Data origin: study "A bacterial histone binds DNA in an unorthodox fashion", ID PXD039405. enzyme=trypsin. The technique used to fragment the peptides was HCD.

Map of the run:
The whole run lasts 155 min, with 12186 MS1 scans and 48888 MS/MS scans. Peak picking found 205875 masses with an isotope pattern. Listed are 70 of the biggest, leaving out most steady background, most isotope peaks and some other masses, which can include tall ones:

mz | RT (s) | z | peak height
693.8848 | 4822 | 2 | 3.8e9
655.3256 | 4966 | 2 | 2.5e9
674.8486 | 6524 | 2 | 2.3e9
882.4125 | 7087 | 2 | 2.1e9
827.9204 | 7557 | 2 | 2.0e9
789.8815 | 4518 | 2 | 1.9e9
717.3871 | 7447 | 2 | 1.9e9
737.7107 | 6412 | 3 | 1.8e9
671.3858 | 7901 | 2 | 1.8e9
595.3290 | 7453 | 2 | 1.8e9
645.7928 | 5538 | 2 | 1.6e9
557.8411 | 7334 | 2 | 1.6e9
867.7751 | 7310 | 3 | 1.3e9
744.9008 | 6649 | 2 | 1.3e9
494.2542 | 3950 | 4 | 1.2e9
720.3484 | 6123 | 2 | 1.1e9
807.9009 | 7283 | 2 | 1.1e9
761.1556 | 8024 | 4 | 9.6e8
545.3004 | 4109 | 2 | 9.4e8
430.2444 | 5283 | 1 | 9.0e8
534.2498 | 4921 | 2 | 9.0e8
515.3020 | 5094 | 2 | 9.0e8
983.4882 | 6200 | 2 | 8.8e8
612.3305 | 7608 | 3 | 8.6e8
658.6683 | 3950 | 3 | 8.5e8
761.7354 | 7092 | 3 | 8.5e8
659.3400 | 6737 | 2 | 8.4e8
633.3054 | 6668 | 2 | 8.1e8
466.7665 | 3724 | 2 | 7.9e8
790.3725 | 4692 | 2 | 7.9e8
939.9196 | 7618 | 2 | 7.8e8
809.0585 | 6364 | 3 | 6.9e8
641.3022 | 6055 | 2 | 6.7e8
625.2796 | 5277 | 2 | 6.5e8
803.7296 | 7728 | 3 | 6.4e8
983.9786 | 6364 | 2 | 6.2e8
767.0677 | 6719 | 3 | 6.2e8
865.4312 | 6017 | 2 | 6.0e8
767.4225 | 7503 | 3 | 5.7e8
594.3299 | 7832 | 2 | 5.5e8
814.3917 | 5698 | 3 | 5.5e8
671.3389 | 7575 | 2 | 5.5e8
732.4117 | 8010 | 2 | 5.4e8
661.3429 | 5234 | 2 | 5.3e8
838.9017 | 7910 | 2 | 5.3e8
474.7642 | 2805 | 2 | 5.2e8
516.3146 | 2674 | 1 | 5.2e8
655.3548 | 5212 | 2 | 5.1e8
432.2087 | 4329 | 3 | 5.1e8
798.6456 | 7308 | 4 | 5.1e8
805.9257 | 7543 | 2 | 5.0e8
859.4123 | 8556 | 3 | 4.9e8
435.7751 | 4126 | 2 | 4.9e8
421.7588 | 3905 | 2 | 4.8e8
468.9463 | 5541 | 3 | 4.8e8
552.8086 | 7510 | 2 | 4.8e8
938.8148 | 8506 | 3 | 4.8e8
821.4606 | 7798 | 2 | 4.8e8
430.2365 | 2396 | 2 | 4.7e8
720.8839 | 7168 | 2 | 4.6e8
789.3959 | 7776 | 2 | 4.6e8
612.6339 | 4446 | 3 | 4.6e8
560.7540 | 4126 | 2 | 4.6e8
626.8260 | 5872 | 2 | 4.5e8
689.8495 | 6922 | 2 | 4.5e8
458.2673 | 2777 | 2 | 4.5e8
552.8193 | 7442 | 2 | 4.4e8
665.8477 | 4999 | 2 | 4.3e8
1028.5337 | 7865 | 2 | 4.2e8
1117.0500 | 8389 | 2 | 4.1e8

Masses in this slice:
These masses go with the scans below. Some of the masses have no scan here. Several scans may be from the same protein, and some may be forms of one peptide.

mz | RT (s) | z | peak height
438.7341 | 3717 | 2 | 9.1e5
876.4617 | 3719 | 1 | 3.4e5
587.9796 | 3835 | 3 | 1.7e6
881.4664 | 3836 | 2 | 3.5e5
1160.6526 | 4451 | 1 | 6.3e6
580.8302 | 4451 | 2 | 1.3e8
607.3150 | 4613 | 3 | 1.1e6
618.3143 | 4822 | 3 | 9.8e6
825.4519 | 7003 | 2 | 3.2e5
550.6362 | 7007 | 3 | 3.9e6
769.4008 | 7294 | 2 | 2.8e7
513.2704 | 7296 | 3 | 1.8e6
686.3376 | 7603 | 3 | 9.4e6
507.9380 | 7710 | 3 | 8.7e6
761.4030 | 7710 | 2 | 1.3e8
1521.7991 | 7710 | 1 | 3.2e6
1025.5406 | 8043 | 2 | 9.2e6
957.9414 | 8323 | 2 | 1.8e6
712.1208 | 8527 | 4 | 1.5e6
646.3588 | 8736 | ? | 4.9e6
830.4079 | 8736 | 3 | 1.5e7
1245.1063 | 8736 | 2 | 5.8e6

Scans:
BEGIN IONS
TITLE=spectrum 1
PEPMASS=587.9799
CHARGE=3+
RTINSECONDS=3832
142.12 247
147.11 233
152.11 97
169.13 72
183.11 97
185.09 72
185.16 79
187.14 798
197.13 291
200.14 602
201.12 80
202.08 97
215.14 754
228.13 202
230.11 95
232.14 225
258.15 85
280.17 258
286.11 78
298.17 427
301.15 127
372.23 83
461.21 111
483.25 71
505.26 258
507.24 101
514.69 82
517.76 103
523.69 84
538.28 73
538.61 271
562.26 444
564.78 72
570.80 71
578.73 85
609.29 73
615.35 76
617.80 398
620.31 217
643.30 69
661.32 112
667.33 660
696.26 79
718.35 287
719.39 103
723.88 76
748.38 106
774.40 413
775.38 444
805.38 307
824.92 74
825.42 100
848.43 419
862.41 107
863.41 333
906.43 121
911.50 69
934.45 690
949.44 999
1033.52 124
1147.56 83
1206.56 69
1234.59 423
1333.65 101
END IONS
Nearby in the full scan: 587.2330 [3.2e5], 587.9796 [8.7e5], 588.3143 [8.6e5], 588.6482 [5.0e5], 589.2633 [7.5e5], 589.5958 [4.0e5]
Best candidate: LTTLVSNVADKDTQEK
How sure: 99%
Also possible: none close
Protein: Serine protein kinase (prkA, Q6MR70)
Ion assignments:
mz,ion
147.11,y1+
187.14,a2+
197.13,b2-H2O+
202.08,SN internal
215.14,b2+
230.11,TQ internal
258.15,y2-H2O+
298.17,b3-H2O+
301.15,VSN internal
505.26,y4+
609.29,y11-NH3++
617.80,y11++
667.33,y12++
723.88,y13++
748.38,y6+
774.40,y14++
824.92,y15++
825.42,y15++ isotope
863.41,y7+
934.45,y8+
1033.52,y9+
1147.56,y10+
1234.59,y11+
1333.65,y12+

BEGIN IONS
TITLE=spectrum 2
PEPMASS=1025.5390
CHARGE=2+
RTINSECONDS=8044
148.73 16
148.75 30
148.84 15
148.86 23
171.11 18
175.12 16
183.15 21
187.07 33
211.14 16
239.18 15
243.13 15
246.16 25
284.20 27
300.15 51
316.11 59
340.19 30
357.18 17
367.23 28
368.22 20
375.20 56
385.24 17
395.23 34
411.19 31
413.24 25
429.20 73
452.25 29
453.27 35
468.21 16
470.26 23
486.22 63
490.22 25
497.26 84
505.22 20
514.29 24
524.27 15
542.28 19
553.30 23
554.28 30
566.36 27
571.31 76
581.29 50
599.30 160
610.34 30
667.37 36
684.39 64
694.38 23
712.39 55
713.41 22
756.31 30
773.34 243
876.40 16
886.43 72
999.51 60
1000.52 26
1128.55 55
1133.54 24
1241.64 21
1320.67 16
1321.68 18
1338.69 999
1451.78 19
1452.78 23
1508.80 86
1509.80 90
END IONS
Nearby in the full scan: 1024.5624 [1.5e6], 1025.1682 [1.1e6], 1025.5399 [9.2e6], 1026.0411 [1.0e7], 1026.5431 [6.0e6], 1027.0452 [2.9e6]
Best candidate: IGEELGIPIEIIPGEDEAR
How sure: 99%
Also possible: none close
Protein: Ppx/GppA phosphatase N-terminal domain-containing protein (Bd0061, Q6MRL6)
Ion assignments:
mz,ion
171.11,b2+
175.12,y1+
183.15,IP-CO internal
187.07,GE internal
211.14,IP internal
243.13,EL internal
246.16,y2+
284.20,LGI internal
300.15,b3+
316.11,GEE internal
340.19,PIE internal
375.20,y3+
411.19,b4-H2O+
413.24,ELGI internal
429.20,b4+
453.27,IPIE internal
490.22,y4+
514.29,a5+
524.27,b5-H2O+
542.28,b5+
566.36,PIEII internal
571.31,a6+
581.29,b6-H2O+
599.30,b6+
684.39,a7+
694.38,b7-H2O+
712.39,b7+
756.31,y7-NH3+
773.34,y7+
886.43,y8+
999.51,y9+
1128.55,y10+
1241.64,y11+
1320.67,y12-H2O+
1321.68,y12-H2O+ isotope
1338.69,y12+
1451.78,y13+
1452.78,y13+ isotope
1508.80,y14+
1509.80,y14+ isotope

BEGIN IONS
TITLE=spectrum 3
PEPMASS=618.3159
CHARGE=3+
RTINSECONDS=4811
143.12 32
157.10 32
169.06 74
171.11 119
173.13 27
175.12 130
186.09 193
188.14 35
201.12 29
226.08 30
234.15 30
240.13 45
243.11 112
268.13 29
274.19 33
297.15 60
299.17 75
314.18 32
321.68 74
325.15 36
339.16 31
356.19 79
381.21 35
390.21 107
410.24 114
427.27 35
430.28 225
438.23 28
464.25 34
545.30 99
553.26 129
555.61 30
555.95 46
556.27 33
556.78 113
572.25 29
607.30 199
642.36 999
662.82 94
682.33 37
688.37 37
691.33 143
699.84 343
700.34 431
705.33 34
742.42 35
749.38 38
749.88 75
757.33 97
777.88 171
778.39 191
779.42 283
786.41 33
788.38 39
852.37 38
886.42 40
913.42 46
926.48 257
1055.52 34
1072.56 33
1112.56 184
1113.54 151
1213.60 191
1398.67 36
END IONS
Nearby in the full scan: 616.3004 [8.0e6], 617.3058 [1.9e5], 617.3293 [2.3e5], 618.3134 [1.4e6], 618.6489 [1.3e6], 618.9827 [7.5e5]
Best candidate: LGQGVGQTGEFHPDALAR
How sure: 99%
Also possible: none close
Protein: Ppx/GppA phosphatase N-terminal domain-containing protein (Bd0061, Q6MRL6)
Ion assignments:
mz,ion
143.12,a2+
157.10,GV internal
171.11,b2+
175.12,y1+
186.09,GQ internal
243.11,GQG internal
299.17,b3+
321.68,y6++
339.16,b4-NH3+
356.19,b4+
390.21,y7++
430.28,y4+
438.23,b5-NH3+
545.30,y5+
556.78,y10++
607.30,y11++
642.36,y6+
662.82,y12-NH3++
691.33,y13-NH3++
699.84,y13++
700.34,y13++ isotope
749.38,y14++
777.88,y15++
778.39,y15++ isotope
779.42,y7+
926.48,y8+
1055.52,y9+
1112.56,y10+
1213.60,y11+
1398.67,y13+

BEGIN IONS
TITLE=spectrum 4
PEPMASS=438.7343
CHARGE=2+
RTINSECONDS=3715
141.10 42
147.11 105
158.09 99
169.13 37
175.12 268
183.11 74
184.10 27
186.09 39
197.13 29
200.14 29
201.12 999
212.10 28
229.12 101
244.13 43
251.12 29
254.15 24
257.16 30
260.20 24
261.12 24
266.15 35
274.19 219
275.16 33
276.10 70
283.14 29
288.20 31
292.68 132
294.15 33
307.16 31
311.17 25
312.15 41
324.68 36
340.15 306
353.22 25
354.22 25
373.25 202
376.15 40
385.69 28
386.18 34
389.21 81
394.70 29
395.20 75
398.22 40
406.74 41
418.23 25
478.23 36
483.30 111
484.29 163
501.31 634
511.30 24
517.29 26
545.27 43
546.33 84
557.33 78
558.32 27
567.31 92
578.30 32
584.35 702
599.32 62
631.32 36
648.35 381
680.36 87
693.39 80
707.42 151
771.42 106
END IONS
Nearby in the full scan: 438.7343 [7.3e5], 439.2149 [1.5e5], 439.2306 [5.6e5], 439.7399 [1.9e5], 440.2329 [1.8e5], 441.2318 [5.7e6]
Best candidate: DLM(+15.99)QVVR
How sure: 99%
Also possible: none close
Protein: Ppx/GppA phosphatase N-terminal domain-containing protein (Bd0061, Q6MRL6)
Ion assignments:
mz,ion
158.09,y1-NH3+
175.12,y1+
201.12,a2+
229.12,b2+
257.16,y2-NH3+
261.12,LM(+15.99) internal
274.19,y2+
276.10,M(+15.99)Q internal
292.68,y5-CH4SO++
312.15,b3-CH4SO+
324.68,y5++
373.25,y3+
376.15,b3+
406.74,parent-CH4SO++
483.30,y4-H2O+
484.29,y4-NH3+
501.31,y4+
584.35,y5-CH4SO+
631.32,y5-NH3+
648.35,y5+

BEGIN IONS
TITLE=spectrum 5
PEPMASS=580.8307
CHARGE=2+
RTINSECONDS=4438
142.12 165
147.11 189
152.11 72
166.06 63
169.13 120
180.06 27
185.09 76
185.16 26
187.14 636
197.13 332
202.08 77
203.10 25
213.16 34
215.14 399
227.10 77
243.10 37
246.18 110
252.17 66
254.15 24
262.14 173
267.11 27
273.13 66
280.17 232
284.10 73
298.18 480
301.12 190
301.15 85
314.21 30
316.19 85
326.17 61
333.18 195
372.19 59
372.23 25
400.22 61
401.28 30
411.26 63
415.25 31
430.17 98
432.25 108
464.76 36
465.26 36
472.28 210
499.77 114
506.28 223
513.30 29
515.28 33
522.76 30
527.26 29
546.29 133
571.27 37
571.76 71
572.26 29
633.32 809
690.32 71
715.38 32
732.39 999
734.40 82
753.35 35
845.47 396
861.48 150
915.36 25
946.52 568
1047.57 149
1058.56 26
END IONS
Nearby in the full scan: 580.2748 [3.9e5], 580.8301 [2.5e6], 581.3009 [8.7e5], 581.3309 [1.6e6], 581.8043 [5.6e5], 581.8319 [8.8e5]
Against scan 1, this peptide measures about 601.27 Da lighter. Recurring here: scan 1's b2+ and y1+. Shifted by that mass: scan 1's y7+ to 262.14 (y2+ here), y8+ to 333.18 (y3+ here), y9+ to 432.25 (y4+ here), y10+ to 546.29 (y5+ here), y11+ to 633.32 (y6+ here).
Best candidate: LTTLVSNVADK
How sure: 99%
Also possible: none close
Protein: Serine protein kinase (prkA, Q6MR70)
Ion assignments:
mz,ion
147.11,y1+
185.09,TT-H2O internal
185.16,LV-CO internal
187.14,a2+
197.13,b2-H2O+
202.08,SN internal
203.10,TT internal
213.16,LV internal
215.14,b2+
262.14,y2+
298.18,b3-H2O+
314.21,TLV internal
316.19,b3+
333.18,y3+
372.19,SNVA internal
400.22,VSNV internal
411.26,b4-H2O+
432.25,y4+
464.76,y9-H2O++
515.28,y10-H2O++
546.29,y5+
633.32,y6+
732.39,y7+
845.47,y8+
946.52,y9+
1047.57,y10+
Another precursor seems to contribute: YHEFLPEVK (2+, m/z 581.30): y2+ 246.18, b3+ 430.17, y4+ 472.28, b5+ 690.32, y7+ 861.48

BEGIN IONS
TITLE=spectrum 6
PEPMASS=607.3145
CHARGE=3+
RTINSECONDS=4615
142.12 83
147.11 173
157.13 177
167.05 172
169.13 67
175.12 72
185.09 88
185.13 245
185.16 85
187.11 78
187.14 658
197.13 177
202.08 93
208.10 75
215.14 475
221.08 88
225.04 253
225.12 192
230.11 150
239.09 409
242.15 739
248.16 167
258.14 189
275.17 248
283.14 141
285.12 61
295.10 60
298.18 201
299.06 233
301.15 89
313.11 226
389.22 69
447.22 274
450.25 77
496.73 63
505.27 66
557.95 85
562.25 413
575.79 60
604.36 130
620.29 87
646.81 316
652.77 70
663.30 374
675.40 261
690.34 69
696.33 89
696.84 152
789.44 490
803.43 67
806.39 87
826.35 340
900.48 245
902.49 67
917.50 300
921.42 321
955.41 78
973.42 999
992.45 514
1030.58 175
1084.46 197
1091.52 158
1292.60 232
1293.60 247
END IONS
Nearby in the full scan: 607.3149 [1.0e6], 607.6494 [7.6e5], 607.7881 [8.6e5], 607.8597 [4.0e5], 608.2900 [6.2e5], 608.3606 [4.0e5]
Compared with scan 1, the neutral mass is about 58.00 Da heavier. Recurring here: that scan's b2+ and y1+. Shifted by that mass: scan 1's y6+ to 806.39, y7+ to 921.42, y8+ to 992.45, y9+ to 1091.52, y11+ to 1292.60.
Best candidate: LTTLVSNVADK(+58.01)DTQEK
How sure: 75%
Also possible: other - 25%
Protein: Serine protein kinase (prkA, Q6MR70), if the peptide is right
Ion assignments:
mz,ion
147.11,y1+
187.14,a2+
197.13,b2-H2O+
215.14,b2+
258.14,y2-H2O+
283.14,VSN-H2O internal
298.18,b3-H2O+
301.15,VSN internal
496.73,y8++
620.29,y5+
646.81,y11++
696.33,y12++
806.39,y6+
921.42,y7+
992.45,y8+
1091.52,y9+
1292.60,y11+
1293.60,y11+ isotope

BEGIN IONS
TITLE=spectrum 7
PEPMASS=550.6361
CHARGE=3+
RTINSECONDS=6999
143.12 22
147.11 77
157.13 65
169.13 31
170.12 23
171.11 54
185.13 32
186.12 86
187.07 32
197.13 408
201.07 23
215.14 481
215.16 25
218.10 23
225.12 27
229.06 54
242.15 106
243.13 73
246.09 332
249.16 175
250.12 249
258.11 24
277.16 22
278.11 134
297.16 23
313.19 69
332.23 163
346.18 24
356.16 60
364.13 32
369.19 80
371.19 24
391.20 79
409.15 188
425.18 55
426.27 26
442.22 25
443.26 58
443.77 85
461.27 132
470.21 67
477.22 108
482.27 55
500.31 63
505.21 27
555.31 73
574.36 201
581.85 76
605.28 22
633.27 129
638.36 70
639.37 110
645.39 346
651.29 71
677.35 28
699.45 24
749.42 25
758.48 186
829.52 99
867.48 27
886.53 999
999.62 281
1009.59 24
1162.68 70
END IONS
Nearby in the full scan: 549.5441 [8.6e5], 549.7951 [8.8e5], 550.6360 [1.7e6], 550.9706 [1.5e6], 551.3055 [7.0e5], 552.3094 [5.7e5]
Best candidate: EIMNYIGALALEGKK
How sure: 99%
Also possible: none close
Protein: Serine protein kinase (prkA, Q6MR70)
Ion assignments:
mz,ion
143.12,IG-CO internal
147.11,y1+
157.13,AL-CO internal
171.11,IG internal
185.13,AL internal
186.12,GK internal
187.07,EG internal
215.14,a2+
218.10,MN-CO internal
225.12,b2-H2O+
242.15,IGA internal
243.13,b2+
246.09,MN internal
249.16,YI-CO internal
250.12,NY-CO internal
277.16,YI internal
278.11,NY internal
313.19,GALA internal
332.23,y3+
346.18,a3+
356.16,b3-H2O+
371.19,ALEG internal
391.20,NYI internal
409.15,MNY internal
443.26,y4-H2O+
443.77,y9++
461.27,y4+
470.21,b4-H2O+
500.31,y10++
574.36,y5+
581.85,y11++
633.27,b5-H2O+
645.39,y6+
651.29,b5+
758.48,y7+
829.52,y8+
886.53,y9+
999.62,y10+
1162.68,y11+

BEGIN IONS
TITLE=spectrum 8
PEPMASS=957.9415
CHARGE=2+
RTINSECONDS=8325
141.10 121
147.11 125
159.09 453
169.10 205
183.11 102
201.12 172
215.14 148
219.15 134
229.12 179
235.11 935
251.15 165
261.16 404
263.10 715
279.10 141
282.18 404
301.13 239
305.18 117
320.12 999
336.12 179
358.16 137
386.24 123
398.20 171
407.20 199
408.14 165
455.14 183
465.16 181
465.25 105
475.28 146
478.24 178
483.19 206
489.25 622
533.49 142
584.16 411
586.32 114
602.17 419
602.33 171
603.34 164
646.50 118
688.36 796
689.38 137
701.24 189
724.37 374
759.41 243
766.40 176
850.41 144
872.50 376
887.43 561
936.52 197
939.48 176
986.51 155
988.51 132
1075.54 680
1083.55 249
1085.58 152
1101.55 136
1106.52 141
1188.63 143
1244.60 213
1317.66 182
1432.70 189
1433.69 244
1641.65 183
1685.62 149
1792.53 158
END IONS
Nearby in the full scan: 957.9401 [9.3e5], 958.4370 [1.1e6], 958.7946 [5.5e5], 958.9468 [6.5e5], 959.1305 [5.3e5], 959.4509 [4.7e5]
Best candidate: DFGYDEISATDVLHYVA
How sure: 99%
Also possible: none close
Protein: Serine protein kinase (prkA, Q6MR70)
Ion assignments:
mz,ion
235.11,a2+
263.10,b2+
320.12,b3+
336.12,GYD internal
358.16,DEI internal
408.14,YDE internal
465.16,GYDE internal
465.25,DVLH internal
483.19,b4+
489.25,y4+
602.33,y5+
988.51,y9+
1075.54,y10+
1188.63,y11+
1317.66,y12+
1432.70,y13+

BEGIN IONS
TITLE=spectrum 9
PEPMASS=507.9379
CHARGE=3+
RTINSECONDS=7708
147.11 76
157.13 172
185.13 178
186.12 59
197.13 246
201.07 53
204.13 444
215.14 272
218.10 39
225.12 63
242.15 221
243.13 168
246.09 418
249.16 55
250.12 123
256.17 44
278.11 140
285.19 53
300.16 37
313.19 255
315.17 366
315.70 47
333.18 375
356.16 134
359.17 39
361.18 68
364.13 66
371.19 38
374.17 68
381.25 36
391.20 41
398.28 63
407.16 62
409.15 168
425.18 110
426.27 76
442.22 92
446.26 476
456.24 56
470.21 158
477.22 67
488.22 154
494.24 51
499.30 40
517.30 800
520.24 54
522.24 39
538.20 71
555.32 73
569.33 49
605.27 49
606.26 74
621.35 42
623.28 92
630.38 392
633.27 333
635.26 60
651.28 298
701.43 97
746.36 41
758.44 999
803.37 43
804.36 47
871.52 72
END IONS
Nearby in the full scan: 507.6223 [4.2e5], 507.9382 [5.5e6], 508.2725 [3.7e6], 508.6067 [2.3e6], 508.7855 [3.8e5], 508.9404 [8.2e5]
Compared with scan 7, this peptide measures about 128.09 Da lighter. Shared peaks include that scan's b2+, b5+ and y1+. Shifted by that mass: scan 7's y3+ to 204.13 (y2+ here), y4+ to 333.18 (y3+ here), y5+ to 446.26 (y4+ here), y6+ to 517.30 (y5+ here), y7+ to 630.38 (y6+ here).
Best candidate: EIMNYIGALALEGK
How sure: 99%
Also possible: none close
Protein: Serine protein kinase (prkA, Q6MR70)
Ion assignments:
mz,ion
147.11,y1+
157.13,AL-CO internal
185.13,AL internal
186.12,y2-H2O+
204.13,y2+
215.14,a2+
218.10,MN-CO internal
225.12,b2-H2O+
242.15,IGA internal
243.13,b2+
246.09,MN internal
250.12,NY-CO internal
256.17,ALA internal
278.11,NY internal
300.16,LEG internal
313.19,GALA internal
315.17,y3-H2O+
315.70,y6++
333.18,y3+
356.16,b3-H2O+
359.17,IMN internal
371.19,ALEG internal
374.17,b3+
391.20,NYI internal
409.15,MNY internal
446.26,y4+
470.21,b4-H2O+
488.22,b4+
517.30,y5+
522.24,IMNY internal
623.28,a5+
630.38,y6+
633.27,b5-H2O+
651.28,b5+
701.43,y7+
746.36,b6-H2O+
758.44,y8+
803.37,b7-H2O+
804.36,b7-NH3+
871.52,y9+

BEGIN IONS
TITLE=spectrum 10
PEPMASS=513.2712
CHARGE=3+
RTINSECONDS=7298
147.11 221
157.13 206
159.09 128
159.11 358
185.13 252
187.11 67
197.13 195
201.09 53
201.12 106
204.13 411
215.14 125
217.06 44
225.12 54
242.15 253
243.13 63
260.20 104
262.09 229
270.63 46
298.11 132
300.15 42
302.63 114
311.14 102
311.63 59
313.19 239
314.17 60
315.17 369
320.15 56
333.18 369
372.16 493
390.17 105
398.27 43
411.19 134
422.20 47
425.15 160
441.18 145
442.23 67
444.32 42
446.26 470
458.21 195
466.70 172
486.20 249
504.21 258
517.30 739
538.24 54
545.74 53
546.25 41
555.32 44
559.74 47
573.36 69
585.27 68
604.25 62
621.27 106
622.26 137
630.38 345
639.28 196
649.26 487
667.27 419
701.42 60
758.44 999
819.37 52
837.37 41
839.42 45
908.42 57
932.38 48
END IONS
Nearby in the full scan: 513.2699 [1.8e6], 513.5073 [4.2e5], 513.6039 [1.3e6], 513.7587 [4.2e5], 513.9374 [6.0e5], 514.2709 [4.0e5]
Against scan 9, the neutral mass is about 16.00 Da heavier. The peaks in common include scan 9's y1+, y2+, y3+, y4+, y5+, y6+, y7+ and y8+. Shifted by that mass: scan 9's b3+ to 390.17, b4+ to 504.21, b5+ to 667.27.
Best candidate: EIM(+15.99)NYIGALALEGK
How sure: 99%
Also possible: none close
Protein: Serine protein kinase (prkA, Q6MR70)
Ion assignments:
mz,ion
147.11,y1+
157.13,AL-CO internal
185.13,AL internal
187.11,y2-NH3+
204.13,y2+
215.14,a2+
225.12,b2-H2O+
242.15,IGA internal
243.13,b2+
262.09,M(+15.99)N internal
300.15,LEG internal
313.19,GALA internal
314.17,ALE internal
315.17,y3-H2O+
333.18,y3+
372.16,b3-H2O+
390.17,b3+
425.15,M(+15.99)NY internal
446.26,y4+
486.20,b4-H2O+
504.21,b4+
517.30,y5+
630.38,y6+
639.28,a5+
649.26,b5-H2O+
667.27,b5+
701.42,y7+
758.44,y8+
819.37,b7-H2O+
837.37,b7+
908.42,b8+

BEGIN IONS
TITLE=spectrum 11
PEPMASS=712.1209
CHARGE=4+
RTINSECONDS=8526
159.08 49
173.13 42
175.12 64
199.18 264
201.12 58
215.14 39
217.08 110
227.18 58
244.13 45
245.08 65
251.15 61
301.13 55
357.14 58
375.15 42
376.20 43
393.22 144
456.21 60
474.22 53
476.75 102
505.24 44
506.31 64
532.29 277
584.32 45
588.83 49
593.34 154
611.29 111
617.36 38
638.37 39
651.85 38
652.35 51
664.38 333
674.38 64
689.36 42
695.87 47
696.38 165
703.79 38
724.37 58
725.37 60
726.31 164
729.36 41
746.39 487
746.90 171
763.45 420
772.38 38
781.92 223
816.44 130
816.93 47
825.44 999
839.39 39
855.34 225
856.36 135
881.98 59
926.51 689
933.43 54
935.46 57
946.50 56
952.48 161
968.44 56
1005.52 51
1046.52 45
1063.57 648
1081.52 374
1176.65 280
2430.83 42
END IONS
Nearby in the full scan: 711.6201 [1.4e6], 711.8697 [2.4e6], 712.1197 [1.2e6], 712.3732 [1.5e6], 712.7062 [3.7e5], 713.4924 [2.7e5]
Best candidate: LIKDFGYDEISATDVLHYVASIFAR at M+2
How sure: 99%
Also possible: none close
Protein: Serine protein kinase (prkA, Q6MR70)
Ion assignments:
mz,ion
159.08,SA internal
173.13,IS-CO internal
175.12,y1+
199.18,a2+
201.12,IS internal
217.08,TD internal
227.18,b2+
244.13,KD internal
245.08,DE internal
251.15,LH internal
301.13,HY internal
375.15,SATD internal
376.20,y3-NH3+
393.22,y3+
476.75,b8++
506.31,y4+
532.29,y9++
588.83,y10++
593.34,y5+
617.36,b5+
638.37,y11++
664.38,y6+
674.38,b6+
695.87,y12++
746.39,y13++
763.45,y7+
781.92,y14++
816.44,y15-H2O++
816.93,y15-NH3++
825.44,y15++
881.98,y16++
926.51,y8+
935.46,b8-NH3+
946.50,y17++
952.48,b8+
1063.57,y9+
1081.52,b9+
1176.65,y10+

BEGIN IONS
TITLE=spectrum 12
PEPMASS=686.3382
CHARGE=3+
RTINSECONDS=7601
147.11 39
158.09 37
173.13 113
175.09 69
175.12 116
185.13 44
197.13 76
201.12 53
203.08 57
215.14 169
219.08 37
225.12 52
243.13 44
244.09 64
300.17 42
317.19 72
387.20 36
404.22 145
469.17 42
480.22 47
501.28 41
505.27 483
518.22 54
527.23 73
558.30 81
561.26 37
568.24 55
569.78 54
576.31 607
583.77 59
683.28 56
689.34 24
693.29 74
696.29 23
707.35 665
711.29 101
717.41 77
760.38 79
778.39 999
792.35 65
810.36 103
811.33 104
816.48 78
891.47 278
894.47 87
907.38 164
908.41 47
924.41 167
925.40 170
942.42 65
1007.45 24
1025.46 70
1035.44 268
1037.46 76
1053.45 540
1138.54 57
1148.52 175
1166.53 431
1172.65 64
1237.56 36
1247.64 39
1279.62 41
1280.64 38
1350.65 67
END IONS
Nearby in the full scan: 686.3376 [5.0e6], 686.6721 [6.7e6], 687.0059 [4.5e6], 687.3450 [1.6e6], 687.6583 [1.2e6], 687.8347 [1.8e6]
Best candidate: EIDSEHVDQILAMATSAAR
How sure: 99%
Also possible: none close
Protein: Ppx/GppA phosphatase N-terminal domain-containing protein (Bd0061, Q6MRL6)
Ion assignments:
mz,ion
158.09,y1-NH3+
175.09,AM-CO internal
175.12,y1+
185.13,LA internal
203.08,AM internal
215.14,a2+
225.12,b2-H2O+
243.13,b2+
244.09,DQ internal
300.17,y3-NH3+
317.19,y3+
387.20,y4-NH3+
404.22,y4+
469.17,DSEH internal
480.22,HVDQ internal
505.27,y5+
518.22,b9-H2O++
527.23,b9++
558.30,y6-H2O+
576.31,y6+
583.77,b10++
689.34,y7-H2O+
693.29,b6-H2O+
707.35,y7+
711.29,b6+
760.38,y8-H2O+
778.39,y8+
792.35,b7-H2O+
810.36,b7+
891.47,y9+
907.38,b8-H2O+
925.40,b8+
1025.46,a9+
1035.44,b9-H2O+
1053.45,b9+
1138.54,a10+
1148.52,b10-H2O+
1166.53,b10+
1247.64,y12+
1279.62,b11+
1350.65,b12+

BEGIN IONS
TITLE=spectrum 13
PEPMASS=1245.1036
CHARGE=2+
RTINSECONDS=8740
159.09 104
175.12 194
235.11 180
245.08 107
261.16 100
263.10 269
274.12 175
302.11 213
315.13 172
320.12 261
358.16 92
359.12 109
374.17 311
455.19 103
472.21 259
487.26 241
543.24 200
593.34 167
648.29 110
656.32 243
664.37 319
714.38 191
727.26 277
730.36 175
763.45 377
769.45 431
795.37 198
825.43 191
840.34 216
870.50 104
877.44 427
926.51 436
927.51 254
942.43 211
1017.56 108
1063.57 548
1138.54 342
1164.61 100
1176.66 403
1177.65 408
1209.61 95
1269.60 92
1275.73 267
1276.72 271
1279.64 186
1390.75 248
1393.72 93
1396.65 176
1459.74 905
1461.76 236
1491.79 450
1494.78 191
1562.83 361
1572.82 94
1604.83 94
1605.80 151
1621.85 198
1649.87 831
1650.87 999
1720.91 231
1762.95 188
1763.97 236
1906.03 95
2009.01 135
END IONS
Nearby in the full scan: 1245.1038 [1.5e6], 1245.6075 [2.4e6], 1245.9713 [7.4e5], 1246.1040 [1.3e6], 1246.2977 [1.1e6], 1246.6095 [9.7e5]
Relative to scan 8, this peptide measures about 574.32 Da heavier. Shared peaks include that scan's b2+ and b3+. Shifted by that mass: that scan's y4+ to 1063.57 (y9+ here), y5+ to 1176.66 (y10+ here), y9+ to 1562.83 (y14+ here), y10+ to 1649.87 (y15+ here), y11+ to 1762.95 (y16+ here).
Best candidate: DFGYDEISATDVLHYVASIFAR
How sure: 99%
Also possible: none close
Protein: Serine protein kinase (prkA, Q6MR70)
Ion assignments:
mz,ion
175.12,y1+
235.11,a2+
263.10,b2+
302.11,b3-H2O+
320.12,b3+
358.16,DEI internal
593.34,y5+
664.37,y6+
727.26,b6+
763.45,y7+
825.43,y15++
840.34,b7+
926.51,y8+
1063.57,y9+
1176.66,y10+
1275.73,y11+
1276.72,y11+ isotope
1390.75,y12+
1491.79,y13+
1562.83,y14+
1649.87,y15+
1650.87,y15+ isotope
1762.95,y16+
1763.97,y16+ isotope
Another precursor seems to contribute: INDEIALVQTLDFFTPIVDTPK (2+, m/z 1245.17): b4+ 472.21, b6+ 656.32, y7+ 769.45, y8+ 870.50, y9+ 1017.56, y14+ 1621.85, y15+ 1720.91

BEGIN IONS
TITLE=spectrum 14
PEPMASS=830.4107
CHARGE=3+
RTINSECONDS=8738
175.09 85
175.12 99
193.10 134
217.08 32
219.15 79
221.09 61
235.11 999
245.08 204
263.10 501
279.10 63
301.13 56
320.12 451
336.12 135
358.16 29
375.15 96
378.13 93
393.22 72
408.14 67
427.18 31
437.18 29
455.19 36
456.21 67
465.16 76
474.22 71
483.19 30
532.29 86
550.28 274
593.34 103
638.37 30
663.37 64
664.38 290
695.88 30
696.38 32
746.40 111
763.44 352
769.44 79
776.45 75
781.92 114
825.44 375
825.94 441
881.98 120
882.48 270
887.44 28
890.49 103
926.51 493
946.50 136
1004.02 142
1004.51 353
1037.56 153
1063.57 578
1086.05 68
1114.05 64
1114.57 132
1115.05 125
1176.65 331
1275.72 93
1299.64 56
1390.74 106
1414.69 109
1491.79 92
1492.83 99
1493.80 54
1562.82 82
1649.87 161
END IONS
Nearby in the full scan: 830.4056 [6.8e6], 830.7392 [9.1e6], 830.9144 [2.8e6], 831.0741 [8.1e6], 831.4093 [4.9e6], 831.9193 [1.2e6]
The same neutral mass as scan 13, at another charge and at about the same time. The peaks in common include that scan's y9+, y10+, y11+, y12+, y13+, y14+, y15+ and y15++.
Best candidate: DFGYDEISATDVLHYVASIFAR
How sure: 90%
Also possible: none close
Protein: Serine protein kinase (prkA, Q6MR70)
Ion assignments:
mz,ion
175.12,y1+
193.10,GY-CO internal
217.08,TD internal
221.09,GY internal
235.11,a2+
245.08,DE internal
263.10,b2+
279.10,YD internal
301.13,HY internal
320.12,b3+
336.12,GYD internal
358.16,DEI internal
375.15,SATD internal
393.22,y3+
408.14,YDE internal
455.19,a4+
465.16,GYDE internal
483.19,b4+
532.29,y9++
593.34,y5+
638.37,y11++
664.38,y6+
695.88,y12++
746.40,y13++
763.44,y7+
781.92,y14++
825.44,y15++
825.94,y15++ isotope
881.98,y16++
926.51,y8+
946.50,y17++
1004.02,y18++
1063.57,y9+
1114.05,y20++
1176.65,y10+
1275.72,y11+
1390.74,y12+
1491.79,y13+
1562.82,y14+
1649.87,y15+

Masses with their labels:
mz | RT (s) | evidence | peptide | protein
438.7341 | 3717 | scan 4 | DLM(+15.99)QVVR | Ppx/GppA phosphatase N-terminal domain-containing protein (Q6MRL6)
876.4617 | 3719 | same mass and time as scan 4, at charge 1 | DLM(+15.99)QVVR | Ppx/GppA phosphatase N-terminal domain-containing protein (Q6MRL6)
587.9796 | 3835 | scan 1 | LTTLVSNVADKDTQEK | prkA
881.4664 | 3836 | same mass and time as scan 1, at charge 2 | LTTLVSNVADKDTQEK | prkA
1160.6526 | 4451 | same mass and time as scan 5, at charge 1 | LTTLVSNVADK | prkA
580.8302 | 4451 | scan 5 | LTTLVSNVADK | prkA
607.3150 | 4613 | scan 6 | LTTLVSNVADK(+58.01)DTQEK (uncertain) | prkA, if the peptide is right
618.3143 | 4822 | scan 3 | LGQGVGQTGEFHPDALAR | Ppx/GppA phosphatase N-terminal domain-containing protein (Q6MRL6)
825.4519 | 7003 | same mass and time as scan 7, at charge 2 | EIMNYIGALALEGKK | prkA
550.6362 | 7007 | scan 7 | EIMNYIGALALEGKK | prkA
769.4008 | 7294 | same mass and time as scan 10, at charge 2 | EIM(+15.99)NYIGALALEGK | prkA
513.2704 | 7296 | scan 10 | EIM(+15.99)NYIGALALEGK | prkA
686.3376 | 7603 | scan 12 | EIDSEHVDQILAMATSAAR | Ppx/GppA phosphatase N-terminal domain-containing protein (Q6MRL6)
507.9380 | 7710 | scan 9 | EIMNYIGALALEGK | prkA
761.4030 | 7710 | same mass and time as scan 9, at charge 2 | EIMNYIGALALEGK | prkA
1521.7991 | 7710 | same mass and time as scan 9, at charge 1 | EIMNYIGALALEGK | prkA
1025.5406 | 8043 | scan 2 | IGEELGIPIEIIPGEDEAR | Ppx/GppA phosphatase N-terminal domain-containing protein (Q6MRL6)
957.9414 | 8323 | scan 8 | DFGYDEISATDVLHYVA | prkA
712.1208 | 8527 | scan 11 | LIKDFGYDEISATDVLHYVASIFAR at M+2 | prkA
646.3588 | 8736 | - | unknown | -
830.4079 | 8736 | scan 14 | DFGYDEISATDVLHYVASIFAR | prkA
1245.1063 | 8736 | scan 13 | DFGYDEISATDVLHYVASIFAR | prkA

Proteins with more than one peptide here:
- Scans 1, 5, 7, 8, 9, 10, 11, 13 and 14: 7 peptides of Serine protein kinase (prkA, Q6MR70). These scans cover residues 597-611, 638-653 and 661-685 of its 691 residues. Scan 6 may belong here too.
- Scans 2, 3, 4 and 12: 4 peptides of Ppx/GppA phosphatase N-terminal domain-containing protein (Bd0061, Q6MRL6). These scans cover residues 32-56, 67-85 and 96-114 of its 304 residues.